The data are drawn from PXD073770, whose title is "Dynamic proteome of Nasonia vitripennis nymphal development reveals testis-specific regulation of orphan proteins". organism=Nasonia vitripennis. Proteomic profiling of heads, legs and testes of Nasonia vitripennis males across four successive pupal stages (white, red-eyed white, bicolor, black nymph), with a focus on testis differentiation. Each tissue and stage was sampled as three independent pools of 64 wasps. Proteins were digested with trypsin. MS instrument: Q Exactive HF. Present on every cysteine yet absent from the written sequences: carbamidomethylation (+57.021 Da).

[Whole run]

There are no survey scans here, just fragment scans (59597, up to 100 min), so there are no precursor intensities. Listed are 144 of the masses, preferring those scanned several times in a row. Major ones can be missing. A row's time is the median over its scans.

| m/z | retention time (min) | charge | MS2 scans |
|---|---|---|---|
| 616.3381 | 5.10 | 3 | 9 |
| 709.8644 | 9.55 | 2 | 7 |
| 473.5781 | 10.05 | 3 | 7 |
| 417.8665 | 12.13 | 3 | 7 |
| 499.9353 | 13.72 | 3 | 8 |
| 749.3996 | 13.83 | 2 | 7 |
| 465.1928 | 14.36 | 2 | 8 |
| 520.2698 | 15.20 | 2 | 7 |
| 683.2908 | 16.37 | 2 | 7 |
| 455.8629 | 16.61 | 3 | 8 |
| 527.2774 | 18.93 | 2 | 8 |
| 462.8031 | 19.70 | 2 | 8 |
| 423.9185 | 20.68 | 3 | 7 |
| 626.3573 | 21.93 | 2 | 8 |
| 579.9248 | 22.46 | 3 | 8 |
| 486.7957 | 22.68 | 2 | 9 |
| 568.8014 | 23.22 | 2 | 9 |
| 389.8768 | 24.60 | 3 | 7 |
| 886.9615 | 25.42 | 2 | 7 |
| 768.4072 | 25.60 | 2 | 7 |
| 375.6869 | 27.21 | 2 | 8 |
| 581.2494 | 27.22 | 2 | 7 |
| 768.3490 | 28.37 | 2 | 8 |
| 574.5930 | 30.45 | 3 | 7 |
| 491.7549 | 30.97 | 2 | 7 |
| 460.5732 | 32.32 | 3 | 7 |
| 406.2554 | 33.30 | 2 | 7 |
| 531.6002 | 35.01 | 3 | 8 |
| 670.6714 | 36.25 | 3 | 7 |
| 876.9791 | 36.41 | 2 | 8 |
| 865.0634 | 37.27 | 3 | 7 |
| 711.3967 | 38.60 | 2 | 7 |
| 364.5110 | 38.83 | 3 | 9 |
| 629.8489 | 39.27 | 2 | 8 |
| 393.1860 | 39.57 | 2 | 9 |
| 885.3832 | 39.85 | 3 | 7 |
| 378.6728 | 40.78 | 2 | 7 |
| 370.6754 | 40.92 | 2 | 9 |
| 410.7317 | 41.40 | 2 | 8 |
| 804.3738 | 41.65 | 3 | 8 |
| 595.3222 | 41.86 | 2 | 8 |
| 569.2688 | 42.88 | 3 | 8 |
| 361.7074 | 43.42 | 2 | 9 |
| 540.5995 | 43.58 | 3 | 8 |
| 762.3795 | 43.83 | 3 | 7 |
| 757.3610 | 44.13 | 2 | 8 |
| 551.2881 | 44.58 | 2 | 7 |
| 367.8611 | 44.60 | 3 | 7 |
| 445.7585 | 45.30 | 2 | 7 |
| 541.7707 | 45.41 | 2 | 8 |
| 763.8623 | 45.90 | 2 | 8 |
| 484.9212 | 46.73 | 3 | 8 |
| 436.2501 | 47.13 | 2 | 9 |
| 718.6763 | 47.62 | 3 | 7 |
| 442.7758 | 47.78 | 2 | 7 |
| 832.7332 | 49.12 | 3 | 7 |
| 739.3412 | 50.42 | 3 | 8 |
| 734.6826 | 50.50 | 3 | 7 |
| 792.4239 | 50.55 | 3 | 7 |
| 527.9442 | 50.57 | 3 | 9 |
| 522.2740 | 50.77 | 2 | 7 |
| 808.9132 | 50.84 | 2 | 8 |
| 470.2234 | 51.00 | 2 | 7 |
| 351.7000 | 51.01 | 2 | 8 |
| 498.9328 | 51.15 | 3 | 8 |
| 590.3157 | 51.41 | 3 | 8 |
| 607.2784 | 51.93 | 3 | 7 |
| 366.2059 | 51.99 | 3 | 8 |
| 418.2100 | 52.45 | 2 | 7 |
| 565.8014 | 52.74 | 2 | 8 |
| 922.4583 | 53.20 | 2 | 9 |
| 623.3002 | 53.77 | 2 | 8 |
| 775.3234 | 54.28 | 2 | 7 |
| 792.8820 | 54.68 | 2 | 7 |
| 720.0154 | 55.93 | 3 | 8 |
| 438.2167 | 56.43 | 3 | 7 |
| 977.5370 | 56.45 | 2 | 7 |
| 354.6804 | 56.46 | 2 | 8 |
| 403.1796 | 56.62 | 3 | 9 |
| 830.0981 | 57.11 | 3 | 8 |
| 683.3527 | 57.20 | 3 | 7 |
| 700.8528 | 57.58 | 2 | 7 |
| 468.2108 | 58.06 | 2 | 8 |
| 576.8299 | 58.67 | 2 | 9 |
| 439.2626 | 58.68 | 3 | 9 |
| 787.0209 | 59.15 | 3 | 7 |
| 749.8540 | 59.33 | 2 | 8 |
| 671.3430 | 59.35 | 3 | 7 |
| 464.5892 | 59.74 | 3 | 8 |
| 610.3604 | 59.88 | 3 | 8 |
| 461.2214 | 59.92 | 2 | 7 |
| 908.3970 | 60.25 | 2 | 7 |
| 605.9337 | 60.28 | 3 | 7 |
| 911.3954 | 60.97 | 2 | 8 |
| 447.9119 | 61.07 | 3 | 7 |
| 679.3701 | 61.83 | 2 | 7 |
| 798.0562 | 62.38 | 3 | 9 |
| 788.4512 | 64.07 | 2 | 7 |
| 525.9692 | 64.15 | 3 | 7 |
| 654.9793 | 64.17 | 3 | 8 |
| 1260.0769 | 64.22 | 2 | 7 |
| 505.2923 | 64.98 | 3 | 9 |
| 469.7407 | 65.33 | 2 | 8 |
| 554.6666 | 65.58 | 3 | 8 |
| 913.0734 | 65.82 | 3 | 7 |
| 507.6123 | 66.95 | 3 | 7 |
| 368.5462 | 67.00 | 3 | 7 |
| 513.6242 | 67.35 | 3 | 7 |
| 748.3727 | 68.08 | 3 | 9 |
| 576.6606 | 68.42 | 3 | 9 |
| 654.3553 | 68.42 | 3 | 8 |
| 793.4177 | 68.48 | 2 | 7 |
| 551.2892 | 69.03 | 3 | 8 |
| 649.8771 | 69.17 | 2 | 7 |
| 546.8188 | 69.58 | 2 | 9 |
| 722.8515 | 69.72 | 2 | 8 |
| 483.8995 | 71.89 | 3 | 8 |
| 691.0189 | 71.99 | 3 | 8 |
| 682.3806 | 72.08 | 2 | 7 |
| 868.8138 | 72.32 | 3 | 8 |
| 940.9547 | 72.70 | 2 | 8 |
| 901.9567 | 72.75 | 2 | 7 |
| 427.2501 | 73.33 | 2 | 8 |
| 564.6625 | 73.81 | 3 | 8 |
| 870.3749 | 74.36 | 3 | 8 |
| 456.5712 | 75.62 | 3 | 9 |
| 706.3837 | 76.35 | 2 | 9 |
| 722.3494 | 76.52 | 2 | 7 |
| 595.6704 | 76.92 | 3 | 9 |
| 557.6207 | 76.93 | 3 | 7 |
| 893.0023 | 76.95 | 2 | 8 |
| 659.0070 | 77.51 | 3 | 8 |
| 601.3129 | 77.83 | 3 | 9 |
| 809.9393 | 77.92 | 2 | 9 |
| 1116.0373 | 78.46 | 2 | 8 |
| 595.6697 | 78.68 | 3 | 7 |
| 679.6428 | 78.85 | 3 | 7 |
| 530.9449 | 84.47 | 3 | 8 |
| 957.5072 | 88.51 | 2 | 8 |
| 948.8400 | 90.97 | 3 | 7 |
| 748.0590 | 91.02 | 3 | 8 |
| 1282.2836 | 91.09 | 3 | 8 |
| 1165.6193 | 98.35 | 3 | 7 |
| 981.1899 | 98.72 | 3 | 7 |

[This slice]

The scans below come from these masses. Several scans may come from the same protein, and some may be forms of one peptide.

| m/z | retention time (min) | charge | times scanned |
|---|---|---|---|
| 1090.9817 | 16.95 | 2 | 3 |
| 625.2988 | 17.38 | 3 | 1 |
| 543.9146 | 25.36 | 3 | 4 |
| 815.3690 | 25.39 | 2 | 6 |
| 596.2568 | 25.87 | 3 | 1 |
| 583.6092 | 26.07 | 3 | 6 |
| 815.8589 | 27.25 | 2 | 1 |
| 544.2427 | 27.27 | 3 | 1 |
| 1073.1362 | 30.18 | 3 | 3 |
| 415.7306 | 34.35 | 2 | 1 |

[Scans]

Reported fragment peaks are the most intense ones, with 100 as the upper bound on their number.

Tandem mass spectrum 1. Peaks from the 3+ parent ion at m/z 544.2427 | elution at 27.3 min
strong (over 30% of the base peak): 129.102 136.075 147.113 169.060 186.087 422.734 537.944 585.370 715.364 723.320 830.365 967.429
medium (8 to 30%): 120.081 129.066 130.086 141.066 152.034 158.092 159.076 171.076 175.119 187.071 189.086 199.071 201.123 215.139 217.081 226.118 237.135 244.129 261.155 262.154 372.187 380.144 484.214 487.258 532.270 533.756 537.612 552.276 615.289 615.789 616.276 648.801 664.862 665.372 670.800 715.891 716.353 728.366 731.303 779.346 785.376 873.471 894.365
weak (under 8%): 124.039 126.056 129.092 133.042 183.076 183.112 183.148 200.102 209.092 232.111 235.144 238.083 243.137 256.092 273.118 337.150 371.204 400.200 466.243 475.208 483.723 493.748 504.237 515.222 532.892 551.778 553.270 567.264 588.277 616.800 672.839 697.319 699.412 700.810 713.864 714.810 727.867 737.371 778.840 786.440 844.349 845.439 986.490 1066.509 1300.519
Putative IDs: {"GQSEYVHN(deam)YYQNK": 0.98}
From: Uncharacterized protein (A0A7M7G0T6)
Peak identities: 129.102 y1-H2O, 130.086 y1-NH3, 136.075 Imm-Y, 147.113 y1, 158.092 a2, 169.060 b2-NH3, 186.087 b2, 244.129 y2-NH3, 256.092 b3-NH3, 261.155 y2, 273.118 b3, 371.204 y3-H2O, 372.187 y3-NH3, 380.144 SEY internal, 400.200 YVH internal, 484.214 y7^2, 515.222 YVHN(deam) internal, 533.756 y8^2, 552.276 y4, 615.289 y9^2, 615.789 y9^2+i, 670.800 y10-H2O^2, 714.810 y11-NH3^2, 723.320 y11^2, 778.840 y12-NH3^2, 779.346 y12-NH3^2+i, 830.365 y6, 967.429 y7, 1066.509 y8

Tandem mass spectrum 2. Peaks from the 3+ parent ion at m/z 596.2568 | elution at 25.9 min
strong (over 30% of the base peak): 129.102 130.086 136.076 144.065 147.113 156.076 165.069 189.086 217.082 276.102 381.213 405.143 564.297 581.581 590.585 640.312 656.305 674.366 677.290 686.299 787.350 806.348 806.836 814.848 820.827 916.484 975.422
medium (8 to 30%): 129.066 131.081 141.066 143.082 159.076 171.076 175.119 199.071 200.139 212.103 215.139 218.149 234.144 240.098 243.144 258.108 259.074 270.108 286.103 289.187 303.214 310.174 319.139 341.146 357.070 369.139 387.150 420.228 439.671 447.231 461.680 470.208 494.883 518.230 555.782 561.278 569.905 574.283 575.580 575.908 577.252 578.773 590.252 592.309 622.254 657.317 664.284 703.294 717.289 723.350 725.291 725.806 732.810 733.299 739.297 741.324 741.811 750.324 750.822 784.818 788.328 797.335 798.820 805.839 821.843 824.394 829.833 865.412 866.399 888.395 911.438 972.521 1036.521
Putative IDs: {"GTEQPEGGKYQTYYK and a calcium ion in place of two protons (+37.947 Da), position not fixed by the fragments": 0.90}
From: Uncharacterized protein (A0A7M7G0T6)
Peak identities: 129.102 y1-H2O, 130.086 y1-NH3, 131.081 a2, 136.076 Imm-Y, 141.066 b2-H2O, 147.113 y1, 159.076 b2, 243.144 GGK internal, 270.108 b3-H2O, 310.174 y2, 461.680 b9^2, 574.283 y4, 577.252 y14^3, 590.252 parent-H2O^3, 590.585 parent-NH3^3, 677.290 y11-H2O^2, 686.299 y11^2, 739.297 b13^2, 741.324 y12-H2O^2, 741.811 y12-NH3^2, 750.324 y12^2, 750.822 y12^2+i, 805.839 y13-H2O^2, 806.348 y13-H2O^2+i, 814.848 y13^2, 820.827 b14^2, 865.412 y6

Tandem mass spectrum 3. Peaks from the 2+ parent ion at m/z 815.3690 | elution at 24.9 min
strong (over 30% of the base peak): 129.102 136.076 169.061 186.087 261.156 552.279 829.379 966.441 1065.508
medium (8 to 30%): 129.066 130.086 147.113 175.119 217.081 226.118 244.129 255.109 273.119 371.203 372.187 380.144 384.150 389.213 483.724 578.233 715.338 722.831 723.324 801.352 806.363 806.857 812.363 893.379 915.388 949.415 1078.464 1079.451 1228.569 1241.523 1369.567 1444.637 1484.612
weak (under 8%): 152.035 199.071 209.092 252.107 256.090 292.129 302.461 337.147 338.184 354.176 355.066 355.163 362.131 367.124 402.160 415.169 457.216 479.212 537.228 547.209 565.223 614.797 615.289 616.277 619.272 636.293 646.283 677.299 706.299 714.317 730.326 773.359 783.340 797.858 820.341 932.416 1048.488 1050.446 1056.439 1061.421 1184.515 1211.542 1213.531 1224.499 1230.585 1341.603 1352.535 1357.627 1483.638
Against scan 1, the neutral mass is about 0.98 Da lighter. Shared peaks include scan 1's b2, b3, y1, y2 and y4. Moved by the same mass, divided by the ion's charge: that scan's y6 to 829.379, y7 to 966.441, y7^2 to 483.724, y8 to 1065.508, y9^2 to 614.797.
Putative IDs: {"GQSEYVHNYYQNK": 0.99}
From: Uncharacterized protein (A0A7M7G0T6)
Peak identities: 129.102 y1-H2O, 130.086 y1-NH3, 136.076 Imm-Y, 147.113 y1, 169.061 b2-NH3, 186.087 b2, 199.071 SE-H2O internal, 217.081 SE internal, 244.129 y2-NH3, 252.107 HN internal, 255.109 b3-H2O, 256.090 b3-NH3, 261.156 y2, 273.119 b3, 292.129 YQ internal, 362.131 SEY-H2O internal, 371.203 y3-H2O, 372.187 y3-NH3, 380.144 SEY internal, 384.150 b4-H2O, 389.213 y3, 402.160 b4, 415.169 HNY internal, 479.212 SEYV internal, 483.724 y7^2, 537.228 a5, 547.209 b5-H2O, 552.279 y4, 565.223 b5, 578.233 HNYY internal, 614.797 y9^2, 646.283 b6-H2O, 714.317 y11-NH3^2, 715.338 y5, 722.831 y11^2, 773.359 a7, 783.340 b7-H2O, 801.352 b7, 806.363 parent-H2O^2, 806.857 parent-NH3^2, 812.363 y6-NH3, 829.379 y6, 915.388 b8, 949.415 y7-NH3, 966.441 y7, 1048.488 y8-NH3, 1061.421 b9-NH3, 1065.508 y8, 1078.464 b9, 1211.542 y9-NH3, 1213.531 a10, 1224.499 b10-NH3, 1228.569 y9, 1241.523 b10, 1352.535 b11-NH3, 1357.627 y10, 1369.567 b11, 1444.637 y11, 1483.638 b12

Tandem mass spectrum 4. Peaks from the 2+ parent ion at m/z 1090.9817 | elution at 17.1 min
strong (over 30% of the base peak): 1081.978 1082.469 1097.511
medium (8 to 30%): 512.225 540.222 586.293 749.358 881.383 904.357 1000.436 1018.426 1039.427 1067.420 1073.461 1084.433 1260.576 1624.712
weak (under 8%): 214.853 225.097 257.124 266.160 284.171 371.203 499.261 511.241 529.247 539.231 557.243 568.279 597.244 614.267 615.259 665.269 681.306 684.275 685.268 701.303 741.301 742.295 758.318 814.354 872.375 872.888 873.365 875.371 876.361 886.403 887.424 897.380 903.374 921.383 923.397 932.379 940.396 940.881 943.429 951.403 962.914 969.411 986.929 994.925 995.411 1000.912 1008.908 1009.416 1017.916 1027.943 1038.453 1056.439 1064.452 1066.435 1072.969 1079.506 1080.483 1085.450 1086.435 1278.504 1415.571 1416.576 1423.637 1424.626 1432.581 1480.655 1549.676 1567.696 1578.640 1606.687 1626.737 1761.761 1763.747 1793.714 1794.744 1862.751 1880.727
Putative IDs: {"QGAYHGSGYYPGGHYSQSHK": 0.99}
From: Uncharacterized protein (A0A7M7G0T6)
Peak identities: 225.097 SH internal, 257.124 b3, 266.160 y2-H2O, 284.171 y2, 371.203 y3, 499.261 y4, 512.225 PGGHY internal, 529.247 a5, 539.231 b5-H2O, 540.222 b5-NH3, 557.243 b5, 568.279 y5-H2O, 586.293 y5, 597.244 b6-NH3, 614.267 b6, 684.275 b7-NH3, 701.303 b7, 741.301 b8-NH3, 749.358 y6, 758.318 b8, 872.375 y16-H2O^2, 872.888 y16-NH3^2, 881.383 y16^2, 886.403 y7, 897.380 b17-NH3^2, 903.374 b9-H2O, 904.357 b9-NH3, 921.383 b9, 940.396 b18-H2O^2, 940.881 b18-NH3^2, 943.429 y8, 962.914 y17^2, 1008.908 b19-H2O^2, 1009.416 b19-NH3^2, 1017.916 b19^2, 1018.426 y19-NH3^2, 1066.435 b10-H2O, 1067.420 b10-NH3, 1079.506 y10-H2O, 1080.483 y10-NH3, 1081.978 parent-H2O^2, 1082.469 parent-NH3^2, 1084.433 b10, 1097.511 y10, 1260.576 y11, 1278.504 b13-NH3, 1415.571 b14-NH3, 1423.637 y12, 1432.581 b14, 1480.655 y13, 1549.676 y14-H2O, 1567.696 y14, 1578.640 b15-NH3, 1606.687 y15-H2O, 1624.712 y15, 1761.761 y16, 1793.714 b17-NH3, 1880.727 b18-NH3

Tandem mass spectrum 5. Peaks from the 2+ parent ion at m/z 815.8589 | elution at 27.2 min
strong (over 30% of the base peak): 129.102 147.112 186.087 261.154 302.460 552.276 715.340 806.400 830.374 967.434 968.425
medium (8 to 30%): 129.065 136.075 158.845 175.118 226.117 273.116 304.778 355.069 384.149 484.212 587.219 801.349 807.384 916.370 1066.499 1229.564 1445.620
The same neutral mass as scan 1, at another charge and at about the same time. Shared peaks include that scan's b3, y1, y2, y4, y6, y7, y7^2 and y8.
Putative IDs: {"GQSEYVHN(deam)YYQNK": 0.99}
From: Uncharacterized protein (A0A7M7G0T6)
Peak identities: 129.102 y1-H2O, 136.075 Imm-Y, 147.112 y1, 186.087 b2, 261.154 y2, 273.116 b3, 384.149 b4-H2O, 484.212 y7^2, 552.276 y4, 715.340 y5, 801.349 b7, 830.374 y6, 916.370 b8, 967.434 y7, 1066.499 y8, 1229.564 y9, 1445.620 y11

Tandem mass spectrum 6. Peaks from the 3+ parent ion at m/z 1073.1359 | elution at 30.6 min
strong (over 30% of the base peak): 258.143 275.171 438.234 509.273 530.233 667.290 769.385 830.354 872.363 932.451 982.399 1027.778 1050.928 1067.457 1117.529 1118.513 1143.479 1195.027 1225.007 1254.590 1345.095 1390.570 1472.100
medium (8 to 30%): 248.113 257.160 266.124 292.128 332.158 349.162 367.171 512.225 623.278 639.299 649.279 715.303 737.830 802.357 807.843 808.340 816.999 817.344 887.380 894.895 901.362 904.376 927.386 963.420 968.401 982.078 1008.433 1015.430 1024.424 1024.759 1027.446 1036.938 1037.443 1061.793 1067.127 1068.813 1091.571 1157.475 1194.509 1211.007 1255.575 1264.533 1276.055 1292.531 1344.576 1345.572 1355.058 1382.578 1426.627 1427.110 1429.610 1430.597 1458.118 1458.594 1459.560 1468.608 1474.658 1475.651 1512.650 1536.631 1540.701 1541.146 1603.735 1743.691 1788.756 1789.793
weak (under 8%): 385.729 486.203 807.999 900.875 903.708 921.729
Putative IDs: {"HGATYHYGQGGYHGQEGYHGQYPYAYQK": 0.99}
From: Uncharacterized protein (A0A7M7G0T6)
Peak identities: 248.113 b3-H2O, 257.160 y2-H2O, 258.143 y2-NH3, 266.124 b3, 275.171 y2, 292.128 QY internal, 332.158 PYA internal, 349.162 b4-H2O, 367.171 b4, 438.234 y3, 509.273 y4, 512.225 b5-H2O, 530.233 b5, 623.278 PYAYQ internal, 639.299 a6, 649.279 b6-H2O, 667.290 b6, 715.303 b13^2, 737.830 y12^2, 769.385 y6, 802.357 y13^2, 807.843 b15^2, 830.354 b7, 872.363 b16^2, 887.380 b8, 894.895 y15^2, 900.875 b17^2, 932.451 y7, 963.420 y16^2, 982.399 b18^2, 1008.433 y26^3, 1015.430 b9, 1027.446 y27^3, 1027.778 y27^3+i, 1050.928 b19^2, 1067.127 parent-H2O^3, 1067.457 parent-NH3^3, 1117.529 y9, 1143.479 b21^2, 1194.509 y21^2, 1225.007 b22^2, 1254.590 y10, 1264.533 b23-H2O^2, 1276.055 y22^2, 1292.531 b12, 1344.576 y23^2, 1355.058 b24^2, 1390.570 b25^2, 1429.610 b13, 1468.608 b14-H2O, 1472.100 b26^2, 1474.658 y12, 1540.701 y27^2, 1603.735 y13, 1743.691 b16

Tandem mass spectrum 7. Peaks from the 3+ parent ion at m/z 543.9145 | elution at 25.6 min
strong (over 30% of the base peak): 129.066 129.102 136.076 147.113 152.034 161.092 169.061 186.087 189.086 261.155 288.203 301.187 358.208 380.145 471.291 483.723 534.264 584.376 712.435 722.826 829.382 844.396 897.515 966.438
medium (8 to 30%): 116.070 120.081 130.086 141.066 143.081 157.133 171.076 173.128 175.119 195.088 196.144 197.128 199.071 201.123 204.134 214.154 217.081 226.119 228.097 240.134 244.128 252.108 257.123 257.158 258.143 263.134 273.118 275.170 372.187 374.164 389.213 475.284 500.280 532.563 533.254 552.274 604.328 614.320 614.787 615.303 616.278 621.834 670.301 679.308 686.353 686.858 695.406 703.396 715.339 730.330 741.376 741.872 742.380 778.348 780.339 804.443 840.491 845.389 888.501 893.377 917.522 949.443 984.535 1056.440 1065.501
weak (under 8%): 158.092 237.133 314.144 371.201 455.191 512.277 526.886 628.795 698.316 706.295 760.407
The same neutral mass as scan 3, at another charge. Recurring here: scan 3's y4, y5, y6, y7, y7^2, y8, y9^2 and y11^2.
Putative IDs: {"GQSEYVHNYYQNK": 0.99}
From: Uncharacterized protein (A0A7M7G0T6)
Peak identities: 129.102 y1-H2O, 130.086 y1-NH3, 136.076 Imm-Y, 147.113 y1, 158.092 a2, 169.061 b2-NH3, 186.087 b2, 244.128 y2-NH3, 261.155 y2, 273.118 b3, 371.201 y3-H2O, 372.187 y3-NH3, 380.145 SEY internal, 389.213 y3, 455.191 YYQ internal, 483.723 y7^2, 533.254 y8^2, 534.264 y4-H2O, 552.274 y4, 614.787 y9^2, 670.301 y10-H2O^2, 679.308 y10^2, 698.316 y5-NH3, 715.339 y5, 722.826 y11^2, 778.348 y12-NH3^2, 829.382 y6, 966.438 y7, 1065.501 y8
Probably mixed in: TSGQQILGPGK, charge 2, m/z 543.30; its peaks: 189.086 b2, 204.134 y2, 301.187 y3, 358.208 y4, 374.164 b4, 471.291 y5, 584.376 y6, 615.303 b6, 712.435 y7, 840.491 y8, 897.515 y9

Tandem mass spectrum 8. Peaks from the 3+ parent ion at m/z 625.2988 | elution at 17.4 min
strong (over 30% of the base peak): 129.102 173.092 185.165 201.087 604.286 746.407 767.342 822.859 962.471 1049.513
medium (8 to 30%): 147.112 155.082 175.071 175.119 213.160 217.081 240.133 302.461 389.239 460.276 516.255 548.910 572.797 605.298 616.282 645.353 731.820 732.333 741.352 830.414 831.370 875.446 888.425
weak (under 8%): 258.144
Putative IDs: {"VLQAGENHHFHPTCAR": 0.90}
From: Actin-binding LIM protein 2 (A0A7M7H5L4)
Peak identities: 175.119 y1, 185.165 a2, 213.160 b2, 604.286 y5, 731.820 y12^2, 741.352 y6, 767.342 y13^2, 822.859 y14-NH3^2, 831.370 y14^2, 888.425 y7

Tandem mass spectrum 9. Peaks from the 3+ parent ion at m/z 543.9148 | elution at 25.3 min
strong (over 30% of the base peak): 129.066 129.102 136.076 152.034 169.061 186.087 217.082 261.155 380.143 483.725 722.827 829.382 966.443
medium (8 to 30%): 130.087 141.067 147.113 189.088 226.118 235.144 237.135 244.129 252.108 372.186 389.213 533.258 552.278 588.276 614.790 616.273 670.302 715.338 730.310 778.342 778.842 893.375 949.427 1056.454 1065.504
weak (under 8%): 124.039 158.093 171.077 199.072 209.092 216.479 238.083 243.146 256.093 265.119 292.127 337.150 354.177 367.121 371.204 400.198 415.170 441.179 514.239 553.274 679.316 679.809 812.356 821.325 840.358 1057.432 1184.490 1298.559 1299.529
The same neutral mass as scan 3, in a different charge state and at about the same time. The peaks in common include that scan's y4, y5, y6, y7, y7^2, y8, y9^2 and y11^2.
Putative IDs: {"GQSEYVHNYYQNK": 0.99}
From: Uncharacterized protein (A0A7M7G0T6)
Peak identities: 129.102 y1-H2O, 130.087 y1-NH3, 136.076 Imm-Y, 147.113 y1, 158.093 a2, 169.061 b2-NH3, 186.087 b2, 189.088 SE-CO internal, 199.072 SE-H2O internal, 217.082 SE internal, 237.135 VH internal, 243.146 y2-H2O, 244.129 y2-NH3, 252.108 HN internal, 256.093 b3-NH3, 261.155 y2, 292.127 YQ internal, 371.204 y3-H2O, 372.186 y3-NH3, 380.143 SEY internal, 389.213 y3, 400.198 YVH internal, 415.170 HNY internal, 441.179 NYY internal, 483.725 y7^2, 514.239 YVHN internal, 533.258 y8^2, 552.278 y4, 614.790 y9^2, 670.302 y10-H2O^2, 679.316 y10^2, 715.338 y5, 722.827 y11^2, 778.342 y12-NH3^2, 778.842 y12-NH3^2+i, 812.356 y6-NH3, 829.382 y6, 966.443 y7, 1065.504 y8

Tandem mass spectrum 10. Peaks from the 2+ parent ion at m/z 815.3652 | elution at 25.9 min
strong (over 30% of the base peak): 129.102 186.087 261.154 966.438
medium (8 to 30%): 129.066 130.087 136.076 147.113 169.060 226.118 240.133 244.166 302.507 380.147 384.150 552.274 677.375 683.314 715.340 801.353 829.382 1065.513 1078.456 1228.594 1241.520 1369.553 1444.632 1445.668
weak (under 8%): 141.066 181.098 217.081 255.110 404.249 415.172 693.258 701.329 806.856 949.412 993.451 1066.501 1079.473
Same neutral mass as scan 7, at another charge and at about the same time. The peaks in common include scan 7's b2, y1, y2, y4, y5, y6, y7 and y8.
Putative IDs: {"GQSEYVHNYYQNK": 0.99}
From: Uncharacterized protein (A0A7M7G0T6)
Peak identities: 129.102 y1-H2O, 130.087 y1-NH3, 136.076 Imm-Y, 147.113 y1, 169.060 b2-NH3, 186.087 b2, 217.081 SE internal, 255.110 b3-H2O, 261.154 y2, 380.147 SEY internal, 384.150 b4-H2O, 415.172 HNY internal, 552.274 y4, 715.340 y5, 801.353 b7, 806.856 parent-NH3^2, 829.382 y6, 949.412 y7-NH3, 966.438 y7, 1065.513 y8, 1078.456 b9, 1241.520 b10, 1444.632 y11

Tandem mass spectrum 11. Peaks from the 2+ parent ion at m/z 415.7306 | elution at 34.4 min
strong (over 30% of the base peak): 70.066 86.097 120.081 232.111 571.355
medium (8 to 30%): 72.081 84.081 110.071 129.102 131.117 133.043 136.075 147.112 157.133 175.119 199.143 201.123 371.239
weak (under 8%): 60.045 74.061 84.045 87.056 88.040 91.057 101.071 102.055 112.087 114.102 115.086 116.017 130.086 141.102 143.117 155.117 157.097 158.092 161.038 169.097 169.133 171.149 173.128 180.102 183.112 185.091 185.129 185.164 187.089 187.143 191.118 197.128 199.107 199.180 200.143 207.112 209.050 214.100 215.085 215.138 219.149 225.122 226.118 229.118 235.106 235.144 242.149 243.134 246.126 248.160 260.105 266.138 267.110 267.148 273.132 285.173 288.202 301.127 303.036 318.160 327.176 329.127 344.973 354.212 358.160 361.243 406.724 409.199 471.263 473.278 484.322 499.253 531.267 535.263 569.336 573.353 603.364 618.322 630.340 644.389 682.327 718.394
Putative IDs: {"CVSIPVR": 0.98}
From: Actin-binding LIM protein 2 (A0A7M7H5L4)
Peak identities: 60.045 Imm-S, 70.066 Imm-P, 72.081 Imm-V, 86.097 Imm-L/I, 112.087 Imm-R-NH3, 133.043 a1, 158.092 y1-NH3, 169.133 PV-CO internal, 173.128 SI-CO internal, 175.119 y1, 183.112 SI-H2O internal, 197.128 PV internal, 201.123 SI internal, 232.111 a2, 260.105 b2, 329.127 b3-H2O, 354.212 y3-NH3, 371.239 y3, 406.724 parent-H2O^2, 484.322 y4, 571.355 y5

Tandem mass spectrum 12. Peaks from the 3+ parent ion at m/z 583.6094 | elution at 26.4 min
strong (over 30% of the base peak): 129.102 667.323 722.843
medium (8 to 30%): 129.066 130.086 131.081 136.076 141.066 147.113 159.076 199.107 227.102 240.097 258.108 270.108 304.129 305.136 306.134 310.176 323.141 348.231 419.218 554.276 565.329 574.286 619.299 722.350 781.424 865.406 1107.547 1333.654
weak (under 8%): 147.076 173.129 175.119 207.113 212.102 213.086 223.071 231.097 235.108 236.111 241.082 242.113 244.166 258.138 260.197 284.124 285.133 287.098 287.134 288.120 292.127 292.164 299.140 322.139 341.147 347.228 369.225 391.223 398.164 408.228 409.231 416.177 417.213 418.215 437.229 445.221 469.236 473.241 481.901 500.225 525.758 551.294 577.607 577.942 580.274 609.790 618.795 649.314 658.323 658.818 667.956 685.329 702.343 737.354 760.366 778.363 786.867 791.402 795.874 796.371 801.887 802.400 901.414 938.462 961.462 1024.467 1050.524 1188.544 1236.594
Against scan 2, the neutral mass is about 37.94 Da lighter. The peaks in common include that scan's b2, y1, y2, y4 and y6. Moved by the same mass, divided by the ion's charge: scan 2's y11^2 to 667.323, y13^2 to 795.874.
Putative IDs: {"GTEQPEGGKYQTYYK": 0.99}
From: Uncharacterized protein (A0A7M7G0T6)
Peak identities: 129.102 y1-H2O, 130.086 y1-NH3, 131.081 a2, 136.076 Imm-Y, 141.066 b2-H2O, 147.076 y2-NH3^2, 147.113 y1, 159.076 b2, 199.107 PE-CO internal, 213.086 TE-H2O internal, 227.102 PE internal, 231.097 TE internal, 240.097 EQ-H2O internal, 258.108 EQ internal, 270.108 b3-H2O, 284.124 PEG internal, 288.120 b3, 292.127 YQ internal, 292.164 y2-H2O, 310.176 y2, 341.147 PEGG internal, 398.164 b4-H2O, 416.177 b4, 473.241 y3, 554.276 y9^2, 574.286 y4, 577.607 parent-H2O^3, 609.790 y10-H2O^2, 618.795 y10^2, 619.299 y10^2+i, 658.323 y11-H2O^2, 667.323 y11^2, 702.343 y5, 722.350 y12-H2O^2, 722.843 y12-NH3^2, 786.867 y13-H2O^2, 795.874 y13^2, 796.371 y13^2+i, 865.406 y6, 1050.524 y8, 1107.547 y9, 1236.594 y10

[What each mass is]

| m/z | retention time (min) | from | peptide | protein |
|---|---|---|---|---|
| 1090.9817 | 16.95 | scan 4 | QGAYHGSGYYPGGHYSQSHK | Uncharacterized protein (A0A7M7G0T6) |
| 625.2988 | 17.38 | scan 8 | VLQAGENHHFHPTCAR | Actin-binding LIM protein 2 (A0A7M7H5L4) |
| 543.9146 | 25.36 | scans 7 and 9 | GQSEYVHNYYQNK | Uncharacterized protein (A0A7M7G0T6) |
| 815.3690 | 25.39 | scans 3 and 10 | GQSEYVHNYYQNK | Uncharacterized protein (A0A7M7G0T6) |
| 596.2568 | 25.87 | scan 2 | GTEQPEGGKYQTYYK and a calcium ion in place of two protons (+37.947 Da), position not fixed by the fragments | Uncharacterized protein (A0A7M7G0T6) |
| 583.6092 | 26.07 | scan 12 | GTEQPEGGKYQTYYK | Uncharacterized protein (A0A7M7G0T6) |
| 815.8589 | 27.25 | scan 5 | GQSEYVHN(deam)YYQNK | Uncharacterized protein (A0A7M7G0T6) |
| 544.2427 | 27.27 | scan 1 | GQSEYVHN(deam)YYQNK | Uncharacterized protein (A0A7M7G0T6) |
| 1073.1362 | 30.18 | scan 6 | HGATYHYGQGGYHGQEGYHGQYPYAYQK | Uncharacterized protein (A0A7M7G0T6) |
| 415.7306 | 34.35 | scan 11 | CVSIPVR | Actin-binding LIM protein 2 (A0A7M7H5L4) |

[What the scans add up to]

- Scans 1, 2, 3, 4, 5, 6, 7, 9, 10 and 12: 4 peptides of Uncharacterized protein (A0A7M7G0T6). These scans cover residues 750-825 of its 877 residues.
- Scans 8 and 11: 2 peptides of Actin-binding LIM protein 2 (A0A7M7H5L4). These scans cover residues 171-177 and 272-287 of its 845 residues.